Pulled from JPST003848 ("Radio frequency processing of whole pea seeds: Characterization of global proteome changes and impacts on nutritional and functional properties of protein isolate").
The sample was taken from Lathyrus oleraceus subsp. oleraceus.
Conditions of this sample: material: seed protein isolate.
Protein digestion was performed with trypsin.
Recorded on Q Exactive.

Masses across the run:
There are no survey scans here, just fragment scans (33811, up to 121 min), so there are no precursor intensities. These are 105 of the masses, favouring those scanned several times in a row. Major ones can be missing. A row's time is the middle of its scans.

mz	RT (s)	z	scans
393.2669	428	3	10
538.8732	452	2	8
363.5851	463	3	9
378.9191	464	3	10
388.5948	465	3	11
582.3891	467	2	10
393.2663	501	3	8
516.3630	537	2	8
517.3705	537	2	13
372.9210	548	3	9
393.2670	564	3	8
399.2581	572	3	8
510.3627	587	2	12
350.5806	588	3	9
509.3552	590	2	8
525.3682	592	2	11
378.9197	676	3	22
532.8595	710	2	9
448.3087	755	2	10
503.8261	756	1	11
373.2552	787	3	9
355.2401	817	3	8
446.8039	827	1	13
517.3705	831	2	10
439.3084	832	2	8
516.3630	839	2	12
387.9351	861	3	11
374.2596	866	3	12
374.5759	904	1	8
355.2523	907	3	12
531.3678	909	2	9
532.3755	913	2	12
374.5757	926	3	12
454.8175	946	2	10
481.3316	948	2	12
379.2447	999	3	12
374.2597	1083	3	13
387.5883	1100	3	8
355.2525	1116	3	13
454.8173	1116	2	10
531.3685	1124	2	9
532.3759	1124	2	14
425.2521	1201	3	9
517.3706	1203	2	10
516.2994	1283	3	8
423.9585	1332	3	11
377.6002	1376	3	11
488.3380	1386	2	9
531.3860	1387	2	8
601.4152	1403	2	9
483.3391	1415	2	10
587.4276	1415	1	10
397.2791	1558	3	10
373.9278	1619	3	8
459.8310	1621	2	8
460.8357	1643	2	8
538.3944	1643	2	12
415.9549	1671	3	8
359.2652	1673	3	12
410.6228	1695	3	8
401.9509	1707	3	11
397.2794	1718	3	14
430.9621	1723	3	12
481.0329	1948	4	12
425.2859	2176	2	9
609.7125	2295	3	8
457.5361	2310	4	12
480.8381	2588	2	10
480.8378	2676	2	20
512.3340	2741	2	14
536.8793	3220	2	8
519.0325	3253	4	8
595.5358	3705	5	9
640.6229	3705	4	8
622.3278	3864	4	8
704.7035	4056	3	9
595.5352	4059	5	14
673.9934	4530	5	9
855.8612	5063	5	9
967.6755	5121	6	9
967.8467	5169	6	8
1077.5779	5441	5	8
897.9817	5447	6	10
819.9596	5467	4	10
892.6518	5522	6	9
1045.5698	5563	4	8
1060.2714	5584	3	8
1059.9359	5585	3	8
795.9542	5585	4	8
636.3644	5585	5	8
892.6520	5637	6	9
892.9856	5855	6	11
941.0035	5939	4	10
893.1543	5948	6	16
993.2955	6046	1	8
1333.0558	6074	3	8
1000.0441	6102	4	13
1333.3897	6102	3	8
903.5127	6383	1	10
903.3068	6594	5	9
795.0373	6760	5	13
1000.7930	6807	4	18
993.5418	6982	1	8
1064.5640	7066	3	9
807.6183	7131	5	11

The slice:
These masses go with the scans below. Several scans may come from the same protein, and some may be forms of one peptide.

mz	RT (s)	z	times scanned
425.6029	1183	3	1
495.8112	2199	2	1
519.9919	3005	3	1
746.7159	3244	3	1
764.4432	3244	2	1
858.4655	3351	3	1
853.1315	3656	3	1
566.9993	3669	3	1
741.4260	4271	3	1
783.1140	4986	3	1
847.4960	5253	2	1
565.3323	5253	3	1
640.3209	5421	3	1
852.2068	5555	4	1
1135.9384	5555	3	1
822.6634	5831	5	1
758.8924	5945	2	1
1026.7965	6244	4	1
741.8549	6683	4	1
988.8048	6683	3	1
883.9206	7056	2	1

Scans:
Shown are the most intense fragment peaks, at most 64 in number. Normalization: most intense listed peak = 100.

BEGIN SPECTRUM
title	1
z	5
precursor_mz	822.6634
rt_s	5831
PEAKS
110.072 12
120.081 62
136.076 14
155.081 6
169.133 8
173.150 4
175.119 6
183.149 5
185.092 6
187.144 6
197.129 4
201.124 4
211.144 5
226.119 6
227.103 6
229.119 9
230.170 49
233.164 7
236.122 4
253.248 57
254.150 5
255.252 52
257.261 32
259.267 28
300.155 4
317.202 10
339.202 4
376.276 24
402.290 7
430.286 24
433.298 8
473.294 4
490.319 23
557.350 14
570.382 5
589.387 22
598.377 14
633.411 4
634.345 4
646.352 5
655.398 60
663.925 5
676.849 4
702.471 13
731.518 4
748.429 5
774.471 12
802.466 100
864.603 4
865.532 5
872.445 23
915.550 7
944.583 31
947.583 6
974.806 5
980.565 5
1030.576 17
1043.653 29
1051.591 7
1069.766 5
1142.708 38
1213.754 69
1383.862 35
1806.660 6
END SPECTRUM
Peak labels:
y1	175.119
y6	646.352
y8	872.445
b4	944.583
b5	1043.653
b6	1142.708
b7	1213.754
b8^2	663.925
b9	1383.862
b7-H2O^2	598.377
immonium H	110.072
immonium F	120.081
tag ion	230.170
Plausible peptides:
#1 [+229.1629]-ELK[+229.1629]DVVAIGIGGSFLGPLFVHTALQTDPEAIESAR, probability 90%
Source protein: Glucose-6-phosphate isomerase (KIW84_011990, A0A9D5BGG4)

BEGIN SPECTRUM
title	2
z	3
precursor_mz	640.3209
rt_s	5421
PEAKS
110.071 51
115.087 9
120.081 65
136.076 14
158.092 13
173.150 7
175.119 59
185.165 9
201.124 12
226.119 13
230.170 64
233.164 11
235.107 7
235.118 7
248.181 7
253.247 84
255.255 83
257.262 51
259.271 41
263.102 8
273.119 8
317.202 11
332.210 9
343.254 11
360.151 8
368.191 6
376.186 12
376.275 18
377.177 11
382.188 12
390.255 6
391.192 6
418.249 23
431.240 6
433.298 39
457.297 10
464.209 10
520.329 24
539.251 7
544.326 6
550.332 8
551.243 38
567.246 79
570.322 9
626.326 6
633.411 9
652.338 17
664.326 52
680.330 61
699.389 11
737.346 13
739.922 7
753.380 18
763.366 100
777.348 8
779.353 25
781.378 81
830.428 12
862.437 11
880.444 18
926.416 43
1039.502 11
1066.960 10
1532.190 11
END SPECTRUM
Peak labels:
y1	175.119
y3	377.177
y4	464.209
y5	551.243
y6	664.326
y7	779.353
y8	926.416
y9	1039.502
b1	317.202
b2	418.249
b3	567.246
b4	680.330
b5	781.378
b6	880.444
y1-NH3	158.092
y2-NH3	273.119
y3-NH3	360.151
b5-H2O	763.366
b6-H2O	862.437
a2	390.255
a3	539.251
a4	652.338
a5	753.380
internal-TV	201.124
internal-FD-CO	235.107
internal-FD	263.102
internal-LFD	376.186
immonium F	120.081
tag ion	230.170
Plausible peptides:
#1 [+229.1629]-STC[+45.9877]LTVLFDLSSSDR, probability 90%
Source protein: Protein transport protein SEC23 (KIW84_052933, A0A9D4WRD7)

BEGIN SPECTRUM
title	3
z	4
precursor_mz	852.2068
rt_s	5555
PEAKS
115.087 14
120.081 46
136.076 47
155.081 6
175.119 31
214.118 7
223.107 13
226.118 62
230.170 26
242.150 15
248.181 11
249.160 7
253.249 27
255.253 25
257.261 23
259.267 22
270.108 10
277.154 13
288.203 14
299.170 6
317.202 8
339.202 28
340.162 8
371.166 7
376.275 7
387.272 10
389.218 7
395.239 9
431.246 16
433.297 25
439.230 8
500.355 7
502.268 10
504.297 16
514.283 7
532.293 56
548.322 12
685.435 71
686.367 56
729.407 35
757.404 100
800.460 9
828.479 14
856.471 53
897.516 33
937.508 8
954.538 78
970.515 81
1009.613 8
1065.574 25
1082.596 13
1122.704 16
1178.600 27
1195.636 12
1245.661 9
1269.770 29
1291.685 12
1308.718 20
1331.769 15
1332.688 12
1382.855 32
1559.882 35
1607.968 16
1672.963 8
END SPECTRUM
Peak labels:
y1	175.119
y2	288.203
y3	387.272
y4	500.355
y6	685.435
y7	800.460
y8	897.516
y9	954.538
y10	1082.596
y11	1245.661
y12	1332.688
b1	317.202
b2	431.246
b3	532.293
b5	686.367
b6	757.404
b7	856.471
b8	970.515
b10	1195.636
b11	1308.718
y9-NH3	937.508
y10-NH3	1065.574
b3-H2O	514.283
b10-NH3	1178.600
b11-NH3	1291.685
a3	504.297
a6	729.407
a7	828.479
internal-PG	155.081
internal-VN	214.118
internal-PQ	226.118
internal-QL	242.150
internal-LY-CO	249.160
internal-GPD	270.108
internal-LY	277.154
internal-GQL	299.170
internal-PQL	339.202
internal-NPQ	340.162
internal-LQF	389.218
internal-VNPQ	439.230
internal-PQLY	502.268
immonium F	120.081
immonium Y	136.076
tag ion	230.170
Plausible peptides:
#1 [+229.1629]-SNTPGAVNPQLYLQFLTSYQGPDGQLVLR, probability 99%
Source protein: Protein transport protein SEC23 (KIW84_052933, A0A9D4WRD7)

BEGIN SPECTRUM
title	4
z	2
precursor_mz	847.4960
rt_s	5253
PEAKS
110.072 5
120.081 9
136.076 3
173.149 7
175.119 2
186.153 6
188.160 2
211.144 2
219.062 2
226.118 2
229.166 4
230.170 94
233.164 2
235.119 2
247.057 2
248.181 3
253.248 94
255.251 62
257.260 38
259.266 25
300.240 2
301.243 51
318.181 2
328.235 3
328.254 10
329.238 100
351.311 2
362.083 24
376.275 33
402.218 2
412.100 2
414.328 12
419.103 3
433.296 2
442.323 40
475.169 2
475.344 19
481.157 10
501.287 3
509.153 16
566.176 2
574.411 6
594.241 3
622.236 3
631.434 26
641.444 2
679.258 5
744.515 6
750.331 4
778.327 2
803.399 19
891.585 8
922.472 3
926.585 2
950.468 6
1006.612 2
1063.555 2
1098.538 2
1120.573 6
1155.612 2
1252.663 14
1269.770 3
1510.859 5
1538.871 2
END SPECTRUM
Peak labels:
y1	376.275
y2	475.344
y3	574.411
y4	631.434
y5	744.515
y6	891.585
y7	1006.612
y8	1155.612
y9	1252.663
b1	329.238
b2	442.323
b5	803.399
b6	950.468
b7	1063.555
b8	1120.573
a1	301.243
a2	414.328
a6	922.472
internal-IP	211.144
internal-PC[+45.9877]-CO	219.062
internal-PC[+45.9877]	247.057
internal-FIG	318.181
internal-PC[+45.9877]D	362.083
internal-C[+45.9877]DF	412.100
internal-IPC[+45.9877]D	475.169
internal-PC[+45.9877]DF	509.153
internal-PC[+45.9877]DFI	622.236
internal-PC[+45.9877]DFIG	679.258
immonium F	120.081
tag ion	230.170
Plausible peptides:
#1 [+229.1629]-VIPC[+45.9877]DFIGVVK[+229.1629], probability 90%
Source protein: Glucose-6-phosphate isomerase (KIW84_011990, A0A9D5BGG4)

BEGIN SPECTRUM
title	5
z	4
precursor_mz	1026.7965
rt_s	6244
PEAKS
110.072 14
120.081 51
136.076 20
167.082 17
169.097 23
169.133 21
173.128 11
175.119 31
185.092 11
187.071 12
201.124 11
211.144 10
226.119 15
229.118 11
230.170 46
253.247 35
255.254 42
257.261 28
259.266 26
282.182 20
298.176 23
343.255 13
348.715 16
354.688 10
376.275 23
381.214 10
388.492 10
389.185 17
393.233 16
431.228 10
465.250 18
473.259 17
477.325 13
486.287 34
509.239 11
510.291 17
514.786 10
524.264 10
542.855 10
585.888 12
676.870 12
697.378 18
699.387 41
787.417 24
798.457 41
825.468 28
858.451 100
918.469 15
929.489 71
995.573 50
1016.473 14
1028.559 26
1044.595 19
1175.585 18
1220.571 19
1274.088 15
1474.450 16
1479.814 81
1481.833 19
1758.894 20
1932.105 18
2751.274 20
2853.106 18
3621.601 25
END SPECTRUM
Peak labels:
y1	175.119
y15	1479.814
b2	473.259
b5	787.417
b6	858.451
b7	929.489
b8	1028.559
b9	1175.585
internal-LPA	282.182
internal-PSL	298.176
internal-M[+15.9949]IQ	389.185
internal-PALLD	510.291
immonium F	120.081
immonium Y	136.076
tag ion	230.170
Plausible peptides:
#1 [+229.1629]-ENISNAAVM[+15.9949]IQPSLISYSFNSLPAPALLDVASIAADR, probability 60%
Source protein: Protein transport protein SEC23 (KIW84_052933, A0A9D4WRD7), if the peptide is right

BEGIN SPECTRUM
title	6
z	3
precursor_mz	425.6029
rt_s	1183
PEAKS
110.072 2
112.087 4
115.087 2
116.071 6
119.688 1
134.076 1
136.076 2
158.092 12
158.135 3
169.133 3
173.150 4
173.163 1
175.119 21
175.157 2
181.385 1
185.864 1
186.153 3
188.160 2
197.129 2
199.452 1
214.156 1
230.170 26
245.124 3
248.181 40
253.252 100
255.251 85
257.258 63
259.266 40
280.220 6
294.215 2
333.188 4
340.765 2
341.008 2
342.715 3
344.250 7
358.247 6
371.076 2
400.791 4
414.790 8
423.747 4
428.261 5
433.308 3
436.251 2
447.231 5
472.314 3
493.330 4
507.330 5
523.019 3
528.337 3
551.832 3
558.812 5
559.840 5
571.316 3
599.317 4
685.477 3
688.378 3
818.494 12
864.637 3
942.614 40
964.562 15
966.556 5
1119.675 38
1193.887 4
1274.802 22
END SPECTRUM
Peak labels:
y1	175.119
y3	333.188
y4	447.231
y6	688.378
b1^2	294.215
b2^2	358.247
b3^2	414.790
b4	942.614
b5^2	507.330
y1-NH3	158.092
y2-NH3	245.124
p	1274.802
immonium R-NH3	112.087
tag ion	230.170
Plausible peptides:
#1 [+229.1629]-K[+229.1629]QLNASR, probability 99%
Source protein: Glucose-6-phosphate isomerase (KIW84_011990, A0A9D5BGG4)

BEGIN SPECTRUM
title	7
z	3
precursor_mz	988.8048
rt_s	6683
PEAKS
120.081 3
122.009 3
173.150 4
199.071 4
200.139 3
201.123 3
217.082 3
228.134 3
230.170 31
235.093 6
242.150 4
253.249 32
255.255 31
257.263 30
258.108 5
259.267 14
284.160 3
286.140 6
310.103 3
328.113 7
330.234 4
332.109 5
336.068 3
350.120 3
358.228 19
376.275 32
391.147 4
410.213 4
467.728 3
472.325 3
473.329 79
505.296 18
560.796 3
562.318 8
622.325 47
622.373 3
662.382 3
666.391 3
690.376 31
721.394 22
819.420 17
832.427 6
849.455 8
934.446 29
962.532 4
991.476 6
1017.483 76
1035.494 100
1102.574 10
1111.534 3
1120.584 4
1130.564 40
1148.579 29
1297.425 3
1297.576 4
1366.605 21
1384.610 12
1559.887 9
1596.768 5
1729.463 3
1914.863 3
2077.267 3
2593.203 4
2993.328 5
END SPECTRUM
Peak labels:
y1	376.275
y2	473.329
y3	622.325
y4	721.394
y5	849.455
y6	962.532
y7	1111.534
b1	358.228
b2	505.296
b3	562.318
b4	690.376
b5	819.420
b6	934.446
b7	1035.494
b8	1148.579
b9	1297.576
b10	1384.610
b12	1596.768
y5-NH3	832.427
b7-H2O	1017.483
b8-H2O	1130.564
b10-H2O	1366.605
a1	330.234
a4	662.382
a8	1120.584
internal-DT-H2O	199.071
internal-QV-CO	200.139
internal-SL	201.123
internal-DT	217.082
internal-QV	228.134
internal-IQ	242.150
internal-QE	258.108
internal-VAD	286.140
internal-IC[+45.9877]S-H2O	332.109
internal-DAC[+45.9877]	336.068
internal-IC[+45.9877]S	350.120
internal-C[+45.9877]IQ	391.147
immonium F	120.081
tag ion	230.170
Plausible peptides:
#1 [+229.1629]-QFGQEDTIC[+45.9877]SLVADAC[+45.9877]IQVC[+45.9877]PK[+229.1629], probability 90%
Source protein: CCT-theta (KIW84_061193, A0A9D4W3Q5)

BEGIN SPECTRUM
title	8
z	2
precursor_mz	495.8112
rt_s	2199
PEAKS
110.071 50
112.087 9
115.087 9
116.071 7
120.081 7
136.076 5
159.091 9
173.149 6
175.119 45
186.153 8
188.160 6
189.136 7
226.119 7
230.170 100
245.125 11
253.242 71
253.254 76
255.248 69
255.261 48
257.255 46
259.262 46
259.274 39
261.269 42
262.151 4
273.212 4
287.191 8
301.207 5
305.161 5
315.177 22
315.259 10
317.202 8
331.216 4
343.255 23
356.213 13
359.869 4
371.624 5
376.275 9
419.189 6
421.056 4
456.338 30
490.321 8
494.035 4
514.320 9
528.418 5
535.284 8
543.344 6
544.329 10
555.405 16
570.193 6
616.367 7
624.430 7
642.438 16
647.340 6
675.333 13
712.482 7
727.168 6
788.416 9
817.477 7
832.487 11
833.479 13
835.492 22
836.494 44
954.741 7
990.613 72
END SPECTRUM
Peak labels:
y1	175.119
y2	262.151
y5	535.284
b1	343.255
b2	456.338
b3	555.405
b4	642.438
y2-NH3	245.125
y4-NH3	419.189
b4-H2O	624.430
a1	315.259
p	990.613
immonium R-NH3	112.087
tag ion	230.170
Plausible peptides:
#1 [+229.1629]-LLVSSSR, probability 45%
#2 [+229.1629]-ILVSSSR, probability 45%
The sequence fits with Ile and with Leu.
Source protein: K Homology domain-containing protein (KIW84_036020, A0A9D4Y8H8)

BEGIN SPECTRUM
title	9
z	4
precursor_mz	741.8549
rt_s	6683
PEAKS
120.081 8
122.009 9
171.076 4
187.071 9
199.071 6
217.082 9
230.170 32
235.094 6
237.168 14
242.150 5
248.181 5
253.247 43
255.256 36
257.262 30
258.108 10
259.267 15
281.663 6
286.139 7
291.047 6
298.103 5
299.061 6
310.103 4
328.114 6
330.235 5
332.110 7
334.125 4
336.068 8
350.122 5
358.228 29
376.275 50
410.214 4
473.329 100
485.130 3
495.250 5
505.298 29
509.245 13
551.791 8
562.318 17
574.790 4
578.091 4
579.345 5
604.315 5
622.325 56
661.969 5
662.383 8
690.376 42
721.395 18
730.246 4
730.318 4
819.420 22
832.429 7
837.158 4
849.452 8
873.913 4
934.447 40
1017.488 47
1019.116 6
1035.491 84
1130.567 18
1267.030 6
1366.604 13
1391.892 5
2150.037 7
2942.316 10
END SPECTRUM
Same neutral mass as scan 7, at another charge and at about the same time. The peaks in common include scan 7's b5, b6, b7, y1, y2, y3, y4 and y5.
Peak labels:
y1	376.275
y2	473.329
y2^2	237.168
y3	622.325
y4	721.395
y5	849.452
b1	358.228
b2	505.298
b3	562.318
b4	690.376
b5	819.420
b6	934.447
b7	1035.491
y3-H2O	604.315
y5-NH3	832.429
b7-H2O	1017.488
b8-H2O	1130.567
b10-H2O	1366.604
a1	330.235
a4	662.383
internal-AD	187.071
internal-DT-H2O	199.071
internal-DT	217.082
internal-IQ	242.150
internal-QE	258.108
internal-VAD	286.139
internal-IC[+45.9877]S-H2O	332.110
internal-AC[+45.9877]I	334.125
internal-DAC[+45.9877]	336.068
internal-IC[+45.9877]S	350.122
immonium F	120.081
tag ion	230.170
Plausible peptides:
#1 [+229.1629]-QFGQEDTIC[+45.9877]SLVADAC[+45.9877]IQVC[+45.9877]PK[+229.1629], probability 90%
Source protein: CCT-theta (KIW84_061193, A0A9D4W3Q5)

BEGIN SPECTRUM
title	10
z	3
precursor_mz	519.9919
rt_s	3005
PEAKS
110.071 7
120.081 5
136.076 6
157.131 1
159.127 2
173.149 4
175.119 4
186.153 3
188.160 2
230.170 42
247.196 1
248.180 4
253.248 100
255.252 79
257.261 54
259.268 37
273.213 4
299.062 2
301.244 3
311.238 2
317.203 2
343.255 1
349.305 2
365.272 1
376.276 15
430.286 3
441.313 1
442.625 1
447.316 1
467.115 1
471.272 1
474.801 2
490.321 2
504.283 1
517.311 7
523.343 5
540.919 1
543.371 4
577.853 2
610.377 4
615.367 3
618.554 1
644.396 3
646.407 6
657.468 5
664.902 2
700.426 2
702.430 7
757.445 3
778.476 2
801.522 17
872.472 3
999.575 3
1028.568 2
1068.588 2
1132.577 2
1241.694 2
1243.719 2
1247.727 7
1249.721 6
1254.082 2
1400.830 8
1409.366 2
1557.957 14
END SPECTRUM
Peak labels:
y1	376.276
y2	523.343
y3	610.377
y4	757.445
y5	872.472
y6^2	615.367
b3	801.522
b4^2	474.801
a1	301.244
p	1557.957
immonium F	120.081
tag ion	230.170
Plausible peptides:
#1 [+229.1629]-VK[+229.1629]DFSFK[+229.1629], probability 90%
Source protein: a variant or close relative of CCT-theta (KIW84_061193, A0A9D4W3Q5)

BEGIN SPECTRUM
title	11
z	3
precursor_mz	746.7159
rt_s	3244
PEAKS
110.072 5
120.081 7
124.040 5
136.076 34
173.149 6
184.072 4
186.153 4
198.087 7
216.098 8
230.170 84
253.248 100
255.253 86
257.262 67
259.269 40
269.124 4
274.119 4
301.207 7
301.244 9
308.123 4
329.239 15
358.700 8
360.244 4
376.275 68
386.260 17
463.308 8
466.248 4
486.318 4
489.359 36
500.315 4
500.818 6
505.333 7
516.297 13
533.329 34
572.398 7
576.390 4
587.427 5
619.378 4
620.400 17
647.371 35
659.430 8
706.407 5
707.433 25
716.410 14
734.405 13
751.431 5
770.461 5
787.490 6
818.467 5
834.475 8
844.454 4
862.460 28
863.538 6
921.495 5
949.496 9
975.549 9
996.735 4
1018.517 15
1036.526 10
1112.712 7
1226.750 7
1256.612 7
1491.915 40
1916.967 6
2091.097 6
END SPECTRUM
Peak labels:
y1	376.275
y2	489.359
y3	620.400
y4	707.433
b1	329.239
b2	386.260
b3	533.329
b4	647.371
b5	734.405
b6	862.460
b7	949.496
b8	1036.526
b10	1256.612
y5-NH3	818.467
y7-CH4SO	975.549
b6-H2O	844.454
b8-H2O	1018.517
a1	301.244
a3	505.333
a4	619.378
a5	706.407
a7	921.495
internal-SYG	308.123
immonium F	120.081
immonium Y	136.076
tag ion	230.170
Plausible peptides:
#1 [+229.1629]-VGFNSQSSYGM[+15.9949]QSMLK[+229.1629], probability 99%
Source protein: CCT-theta (KIW84_061193, A0A9D4W3Q5)

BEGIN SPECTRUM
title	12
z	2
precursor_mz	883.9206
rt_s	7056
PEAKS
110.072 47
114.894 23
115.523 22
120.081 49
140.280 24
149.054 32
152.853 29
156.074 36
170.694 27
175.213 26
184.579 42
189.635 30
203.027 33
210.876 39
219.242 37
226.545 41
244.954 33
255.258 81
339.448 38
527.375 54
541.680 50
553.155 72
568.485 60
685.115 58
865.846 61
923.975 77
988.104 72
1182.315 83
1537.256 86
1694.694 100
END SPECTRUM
Peak labels: nothing assigned
Plausible peptides: unidentified

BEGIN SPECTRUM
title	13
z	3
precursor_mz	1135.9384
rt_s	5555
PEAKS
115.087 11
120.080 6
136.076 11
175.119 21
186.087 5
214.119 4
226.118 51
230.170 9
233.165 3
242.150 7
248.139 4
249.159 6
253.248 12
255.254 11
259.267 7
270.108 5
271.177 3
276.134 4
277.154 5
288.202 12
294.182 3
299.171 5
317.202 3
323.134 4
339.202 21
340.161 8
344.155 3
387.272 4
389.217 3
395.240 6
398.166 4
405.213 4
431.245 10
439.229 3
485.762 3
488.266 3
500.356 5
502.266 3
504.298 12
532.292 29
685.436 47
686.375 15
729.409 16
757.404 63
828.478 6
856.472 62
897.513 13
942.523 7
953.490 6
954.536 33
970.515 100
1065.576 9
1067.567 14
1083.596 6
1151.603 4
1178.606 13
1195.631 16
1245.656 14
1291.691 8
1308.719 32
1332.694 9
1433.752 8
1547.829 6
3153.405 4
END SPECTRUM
The same neutral mass as scan 3, at another charge and at about the same time. Shared peaks include that scan's y2, y3, y4, y6, y8, y9, y11 and y12.
Peak labels:
y1	175.119
y2	288.202
y3	387.272
y4	500.356
y6	685.436
y8	897.513
y9	954.536
y11	1245.656
y12	1332.694
b1	317.202
b2	431.245
b3	532.292
b6	757.404
b7	856.472
b8	970.515
b9	1067.567
b10	1195.631
b11	1308.719
y2-NH3	271.177
y10-NH3	1065.576
b8-NH3	953.490
b10-NH3	1178.606
b11-NH3	1291.691
a3	504.298
a6	729.409
a7	828.478
a8	942.523
internal-QG	186.087
internal-VN	214.119
internal-PQ	226.118
internal-QL	242.150
internal-QF-CO	248.139
internal-LY-CO	249.159
internal-GPD	270.108
internal-QF	276.134
internal-LY	277.154
internal-GQL	299.171
internal-PQL	339.202
internal-NPQ	340.161
internal-LQF	389.217
internal-QGPD	398.166
internal-QLY	405.213
internal-VNPQ	439.229
internal-PQLY	502.266
immonium F	120.080
immonium Y	136.076
tag ion	230.170
Plausible peptides:
#1 [+229.1629]-SNTPGAVNPQLYLQFLTSYQGPDGQLVLR, probability 99%
Source protein: Protein transport protein SEC23 (KIW84_052933, A0A9D4WRD7)

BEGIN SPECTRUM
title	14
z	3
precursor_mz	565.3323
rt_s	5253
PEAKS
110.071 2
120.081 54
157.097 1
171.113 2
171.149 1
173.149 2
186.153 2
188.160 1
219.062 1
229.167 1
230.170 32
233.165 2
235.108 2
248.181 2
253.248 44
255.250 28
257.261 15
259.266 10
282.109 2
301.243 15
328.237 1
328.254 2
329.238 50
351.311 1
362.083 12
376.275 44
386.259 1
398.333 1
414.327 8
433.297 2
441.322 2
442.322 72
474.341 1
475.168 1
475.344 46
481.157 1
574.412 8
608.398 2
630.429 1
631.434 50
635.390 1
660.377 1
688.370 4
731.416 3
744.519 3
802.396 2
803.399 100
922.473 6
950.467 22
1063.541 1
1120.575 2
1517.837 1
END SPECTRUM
Same neutral mass as scan 4, at another charge and at about the same time. Recurring here: scan 4's b5, b6, b8, y1, y2, y3, y4 and y5.
Peak labels:
y1	376.275
y2	475.344
y3	574.412
y4	631.434
y5	744.519
b1	329.238
b2	442.322
b4	688.370
b5	803.399
b6	950.467
b8	1120.575
a1	301.243
a2	414.327
a4	660.377
a6	922.473
internal-GV	157.097
internal-IG	171.113
internal-PC[+45.9877]D	362.083
internal-IPC[+45.9877]D	475.168
immonium F	120.081
tag ion	230.170
Plausible peptides:
#1 [+229.1629]-VIPC[+45.9877]DFIGVVK[+229.1629], probability 90%
Source protein: Glucose-6-phosphate isomerase (KIW84_011990, A0A9D5BGG4)

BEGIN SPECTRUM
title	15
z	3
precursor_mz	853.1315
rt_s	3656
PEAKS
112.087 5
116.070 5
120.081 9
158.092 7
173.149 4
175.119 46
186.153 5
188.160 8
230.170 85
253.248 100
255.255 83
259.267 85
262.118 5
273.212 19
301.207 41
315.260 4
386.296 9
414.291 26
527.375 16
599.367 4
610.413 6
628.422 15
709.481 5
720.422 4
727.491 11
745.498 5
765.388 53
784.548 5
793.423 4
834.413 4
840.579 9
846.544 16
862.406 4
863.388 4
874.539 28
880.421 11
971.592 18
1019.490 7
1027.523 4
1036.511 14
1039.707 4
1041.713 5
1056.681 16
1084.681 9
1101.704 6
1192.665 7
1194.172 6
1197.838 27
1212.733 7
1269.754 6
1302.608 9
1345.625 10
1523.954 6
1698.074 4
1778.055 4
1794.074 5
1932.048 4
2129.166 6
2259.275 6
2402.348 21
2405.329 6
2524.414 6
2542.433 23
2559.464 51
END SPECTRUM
Peak labels:
y1	175.119
y7	793.423
y9	1027.523
b3	745.498
b4	874.539
b5	971.592
b6	1084.681
b7	1212.733
b8	1269.754
y1-NH3	158.092
b3-H2O	727.491
a4	846.544
a6	1056.681
immonium R-NH3	112.087
immonium F	120.081
tag ion	230.170
Plausible peptides:
#1 [+229.1629]-TK[+229.1629]GEPIQGFNFSTTAMITR, probability 90%
Source protein: Glucose-6-phosphate isomerase (KIW84_011990, A0A9D5BGG4)

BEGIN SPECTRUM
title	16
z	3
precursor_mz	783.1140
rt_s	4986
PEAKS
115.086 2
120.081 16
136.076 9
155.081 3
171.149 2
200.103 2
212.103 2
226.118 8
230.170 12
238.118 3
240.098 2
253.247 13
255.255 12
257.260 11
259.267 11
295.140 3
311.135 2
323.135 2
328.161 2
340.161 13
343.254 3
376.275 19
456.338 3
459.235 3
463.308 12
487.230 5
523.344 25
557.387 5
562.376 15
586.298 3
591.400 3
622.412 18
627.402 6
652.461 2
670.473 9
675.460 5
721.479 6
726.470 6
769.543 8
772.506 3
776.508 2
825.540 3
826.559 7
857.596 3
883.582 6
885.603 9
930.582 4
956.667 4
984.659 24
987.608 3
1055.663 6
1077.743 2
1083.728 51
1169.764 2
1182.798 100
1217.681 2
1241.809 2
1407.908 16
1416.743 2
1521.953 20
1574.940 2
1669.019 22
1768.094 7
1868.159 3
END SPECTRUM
Peak labels:
y1	376.275
y2	463.308
y3	562.376
y4	675.460
y5	776.508
y7	930.582
y8	987.608
b1	343.254
b2	456.338
b3	557.387
b4	670.473
b5	769.543
b6	826.559
b7	883.582
b12	1416.743
b4-H2O	652.461
tag ion	230.170
Plausible peptides:
#1 [+229.1629]-IITLVGGPC[+45.9877]TEGPGTIVSK[+229.1629] via the M+1 peak, probability 90%
Source protein: Protein transport protein SEC23 (KIW84_052933, A0A9D4WRD7)

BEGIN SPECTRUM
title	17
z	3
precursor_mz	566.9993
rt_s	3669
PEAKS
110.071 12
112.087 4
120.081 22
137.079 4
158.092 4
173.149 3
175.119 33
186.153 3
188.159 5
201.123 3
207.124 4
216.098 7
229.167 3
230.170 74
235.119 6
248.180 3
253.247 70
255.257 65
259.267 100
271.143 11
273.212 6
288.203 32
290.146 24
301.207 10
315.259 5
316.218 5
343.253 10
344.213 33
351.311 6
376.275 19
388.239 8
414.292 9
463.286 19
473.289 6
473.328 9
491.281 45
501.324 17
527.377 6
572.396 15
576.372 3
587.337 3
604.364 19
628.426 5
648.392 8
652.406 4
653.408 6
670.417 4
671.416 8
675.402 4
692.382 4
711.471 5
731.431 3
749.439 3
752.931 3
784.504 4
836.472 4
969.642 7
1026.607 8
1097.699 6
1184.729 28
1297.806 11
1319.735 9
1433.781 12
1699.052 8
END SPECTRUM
Peak labels:
y1	175.119
y2	288.203
b2	388.239
b3	501.324
b4	648.392
b5	749.439
b6	836.472
y1-NH3	158.092
b5-H2O	731.431
a3	473.328
immonium H	110.071
immonium R-NH3	112.087
immonium F	120.081
tag ion	230.170
Plausible peptides:
#1 [+229.1629]-TGLFTSPHLIDIR, probability 99%
Source protein: Folylpolyglutamate synthase (KIW84_021246, A0A9D4YCZ1)

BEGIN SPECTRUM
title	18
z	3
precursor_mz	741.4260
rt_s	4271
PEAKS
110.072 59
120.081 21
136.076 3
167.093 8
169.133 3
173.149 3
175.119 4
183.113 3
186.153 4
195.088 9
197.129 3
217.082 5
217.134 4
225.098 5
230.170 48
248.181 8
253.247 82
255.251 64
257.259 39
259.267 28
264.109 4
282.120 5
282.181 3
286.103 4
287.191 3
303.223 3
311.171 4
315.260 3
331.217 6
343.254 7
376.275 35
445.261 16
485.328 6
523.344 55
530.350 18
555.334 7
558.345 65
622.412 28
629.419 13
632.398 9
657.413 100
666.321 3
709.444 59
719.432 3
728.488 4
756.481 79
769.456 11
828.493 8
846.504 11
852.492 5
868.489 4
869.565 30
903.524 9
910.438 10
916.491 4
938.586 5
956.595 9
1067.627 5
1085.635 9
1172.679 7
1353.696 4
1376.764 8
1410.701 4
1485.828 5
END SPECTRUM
Peak labels:
y1	376.275
y2	523.344
y3	622.412
y4	709.444
y5	846.504
y6	903.524
y10	1353.696
b1	331.217
b3	445.261
b4	558.345
b5	657.413
b6	756.481
b7	869.565
b8	956.595
b9	1085.635
b10	1172.679
b12	1376.764
y5-H2O	828.493
b8-H2O	938.586
b9-H2O	1067.627
a1	303.223
a4	530.350
a5	629.419
a6	728.488
internal-GH-CO	167.093
internal-GH	195.088
internal-SE	217.082
internal-HS	225.098
internal-GHS-H2O	264.109
internal-GHS	282.120
immonium H	110.072
immonium F	120.081
tag ion	230.170
Plausible peptides:
#1 [+229.1629]-TGGLVVLSESFGHSVFK[+229.1629], probability 99%
Source protein: Protein transport protein SEC23 (KIW84_052933, A0A9D4WRD7)

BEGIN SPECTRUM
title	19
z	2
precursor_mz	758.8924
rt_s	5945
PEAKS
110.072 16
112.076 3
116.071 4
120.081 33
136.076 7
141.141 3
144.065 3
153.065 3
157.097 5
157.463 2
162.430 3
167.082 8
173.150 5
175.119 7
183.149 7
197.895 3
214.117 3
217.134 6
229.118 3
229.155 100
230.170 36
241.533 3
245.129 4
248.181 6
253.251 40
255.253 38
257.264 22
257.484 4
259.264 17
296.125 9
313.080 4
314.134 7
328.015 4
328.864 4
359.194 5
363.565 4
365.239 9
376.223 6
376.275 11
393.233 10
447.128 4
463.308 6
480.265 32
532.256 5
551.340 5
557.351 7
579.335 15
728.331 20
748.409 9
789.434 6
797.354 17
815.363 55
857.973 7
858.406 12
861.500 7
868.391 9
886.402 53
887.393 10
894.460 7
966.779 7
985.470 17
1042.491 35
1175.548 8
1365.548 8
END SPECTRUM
Peak labels:
y2	229.155
y3	376.223
b1	393.233
b2	480.265
b3	579.335
b4	728.331
b5	815.363
b6	886.402
b7	985.470
b8	1042.491
b5-H2O	797.354
b6-H2O	868.391
a1	365.239
a3	551.340
a6	858.406
internal-VG	157.097
internal-FP-CO	217.134
internal-FP	245.129
immonium F	120.081
immonium Y	136.076
tag ion	230.170
Plausible peptides:
#1 [+229.1629]-YSVC[+45.9877]SAVGVFPL, probability 90%
Source protein: Glucose-6-phosphate isomerase (KIW84_011990, A0A9D5BGG4)

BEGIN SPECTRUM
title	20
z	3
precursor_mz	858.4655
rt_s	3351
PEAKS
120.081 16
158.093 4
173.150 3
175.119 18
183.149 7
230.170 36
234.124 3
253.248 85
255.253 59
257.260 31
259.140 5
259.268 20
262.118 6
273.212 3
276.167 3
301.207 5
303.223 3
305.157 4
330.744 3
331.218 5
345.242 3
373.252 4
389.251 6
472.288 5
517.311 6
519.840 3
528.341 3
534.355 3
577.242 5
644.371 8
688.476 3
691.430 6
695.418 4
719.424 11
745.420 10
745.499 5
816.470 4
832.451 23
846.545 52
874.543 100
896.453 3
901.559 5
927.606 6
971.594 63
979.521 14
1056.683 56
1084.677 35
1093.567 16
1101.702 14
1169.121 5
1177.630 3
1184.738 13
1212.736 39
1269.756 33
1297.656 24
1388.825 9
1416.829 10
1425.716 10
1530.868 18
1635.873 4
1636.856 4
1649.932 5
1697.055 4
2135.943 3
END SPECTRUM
Against scan 15, this peptide measures about 16.00 Da heavier. Recurring here: that scan's b3, b4, b5, b6, b7, b8 and y1.
Peak labels:
y1	175.119
y2	276.167
y3	389.251
y8	896.453
b1	331.218
b2	688.476
b3	745.499
b3^2	373.252
b4	874.543
b5	971.594
b6	1084.677
b7	1212.736
b8	1269.756
b9	1416.829
b10	1530.868
y1-NH3	158.093
y2-NH3	259.140
y4-CH4SO	472.288
y6-CH4SO	644.371
y7-CH4SO	745.420
y8-CH4SO	832.451
y9-CH4SO	979.521
y10-CH4SO	1093.567
y12-CH4SO	1297.656
y13-CH4SO	1425.716
a1	303.223
a4	846.545
a6	1056.683
a7	1184.738
a9	1388.825
immonium F	120.081
tag ion	230.170
Plausible peptides:
#1 [+229.1629]-TK[+229.1629]GEPIQGFNFSTTAM[+15.9949]ITR, probability 99%
Source protein: Glucose-6-phosphate isomerase (KIW84_011990, A0A9D5BGG4)

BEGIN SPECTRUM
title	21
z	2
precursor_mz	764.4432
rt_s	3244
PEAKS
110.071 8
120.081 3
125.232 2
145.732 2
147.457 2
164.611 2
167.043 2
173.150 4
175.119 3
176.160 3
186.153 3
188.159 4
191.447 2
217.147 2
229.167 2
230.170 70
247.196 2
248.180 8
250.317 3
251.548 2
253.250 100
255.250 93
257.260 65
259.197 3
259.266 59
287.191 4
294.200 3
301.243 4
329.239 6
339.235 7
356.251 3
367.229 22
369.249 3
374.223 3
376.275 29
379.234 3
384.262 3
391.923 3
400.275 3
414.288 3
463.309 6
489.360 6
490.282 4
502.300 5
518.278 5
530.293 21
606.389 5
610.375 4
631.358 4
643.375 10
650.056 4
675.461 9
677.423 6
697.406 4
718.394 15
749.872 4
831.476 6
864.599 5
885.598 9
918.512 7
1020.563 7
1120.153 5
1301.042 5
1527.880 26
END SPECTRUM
Peak labels:
y1	376.275
y2	463.309
y3	610.375
y4	697.406
b1	287.191
b2	374.223
b4	518.278
b5	631.358
b6	718.394
b7	831.476
b8	918.512
a1	259.197
a4	490.282
p	1527.880
immonium F	120.081
tag ion	230.170
Plausible peptides:
#1 [+229.1629]-GSGSLSISFSK[+229.1629], probability 90%
Source protein: Chalcone-flavonone isomerase family protein (KIW84_066409, A0A9D5ABK6)

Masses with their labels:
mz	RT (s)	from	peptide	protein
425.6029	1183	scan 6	[+229.1629]-K[+229.1629]QLNASR	Glucose-6-phosphate isomerase (A0A9D5BGG4)
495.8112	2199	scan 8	[+229.1629]-LLVSSSR (I or L uncertain)	K Homology domain-containing protein (A0A9D4Y8H8)
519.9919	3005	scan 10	[+229.1629]-VK[+229.1629]DFSFK[+229.1629]	a variant or close relative of CCT-theta (A0A9D4W3Q5)
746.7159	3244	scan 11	[+229.1629]-VGFNSQSSYGM[+15.9949]QSMLK[+229.1629]	CCT-theta (A0A9D4W3Q5)
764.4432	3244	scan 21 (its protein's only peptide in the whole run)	[+229.1629]-GSGSLSISFSK[+229.1629]	Chalcone-flavonone isomerase family protein (A0A9D5ABK6) (rests on one peptide)
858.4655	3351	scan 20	[+229.1629]-TK[+229.1629]GEPIQGFNFSTTAM[+15.9949]ITR	Glucose-6-phosphate isomerase (A0A9D5BGG4)
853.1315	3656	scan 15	[+229.1629]-TK[+229.1629]GEPIQGFNFSTTAMITR	Glucose-6-phosphate isomerase (A0A9D5BGG4)
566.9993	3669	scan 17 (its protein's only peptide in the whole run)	[+229.1629]-TGLFTSPHLIDIR	Folylpolyglutamate synthase (A0A9D4YCZ1) (rests on one peptide)
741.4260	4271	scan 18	[+229.1629]-TGGLVVLSESFGHSVFK[+229.1629]	Protein transport protein SEC23 (A0A9D4WRD7)
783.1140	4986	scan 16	[+229.1629]-IITLVGGPC[+45.9877]TEGPGTIVSK[+229.1629] via the M+1 peak	Protein transport protein SEC23 (A0A9D4WRD7)
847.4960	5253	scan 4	[+229.1629]-VIPC[+45.9877]DFIGVVK[+229.1629]	Glucose-6-phosphate isomerase (A0A9D5BGG4)
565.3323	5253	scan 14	[+229.1629]-VIPC[+45.9877]DFIGVVK[+229.1629]	Glucose-6-phosphate isomerase (A0A9D5BGG4)
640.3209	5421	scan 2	[+229.1629]-STC[+45.9877]LTVLFDLSSSDR	Protein transport protein SEC23 (A0A9D4WRD7)
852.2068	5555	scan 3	[+229.1629]-SNTPGAVNPQLYLQFLTSYQGPDGQLVLR	Protein transport protein SEC23 (A0A9D4WRD7)
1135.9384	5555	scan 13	[+229.1629]-SNTPGAVNPQLYLQFLTSYQGPDGQLVLR	Protein transport protein SEC23 (A0A9D4WRD7)
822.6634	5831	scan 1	[+229.1629]-ELK[+229.1629]DVVAIGIGGSFLGPLFVHTALQTDPEAIESAR	Glucose-6-phosphate isomerase (A0A9D5BGG4)
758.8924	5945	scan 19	[+229.1629]-YSVC[+45.9877]SAVGVFPL	Glucose-6-phosphate isomerase (A0A9D5BGG4)
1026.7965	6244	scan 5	[+229.1629]-ENISNAAVM[+15.9949]IQPSLISYSFNSLPAPALLDVASIAADR (uncertain)	Protein transport protein SEC23 (A0A9D4WRD7), if the peptide is right
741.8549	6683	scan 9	[+229.1629]-QFGQEDTIC[+45.9877]SLVADAC[+45.9877]IQVC[+45.9877]PK[+229.1629]	CCT-theta (A0A9D4W3Q5)
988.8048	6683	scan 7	[+229.1629]-QFGQEDTIC[+45.9877]SLVADAC[+45.9877]IQVC[+45.9877]PK[+229.1629]	CCT-theta (A0A9D4W3Q5)
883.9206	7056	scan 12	no label	-

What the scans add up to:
- Scans 1, 4, 6, 14, 15, 19 and 20: 5 peptides of Glucose-6-phosphate isomerase (KIW84_011990, A0A9D5BGG4). These scans cover residues 145-179, 275-286, 402-412 and 524-549 of its 568 residues.
- Scans 2, 3, 13, 16 and 18: 4 peptides of Protein transport protein SEC23 (KIW84_052933, A0A9D4WRD7). These scans cover residues 284-302, 365-381 and 451-494 of its 761 residues. Scan 5 may belong here too.
- Scans 7, 9, 10 and 11: 3 peptides of CCT-theta (KIW84_061193, A0A9D4W3Q5) or of its close relatives.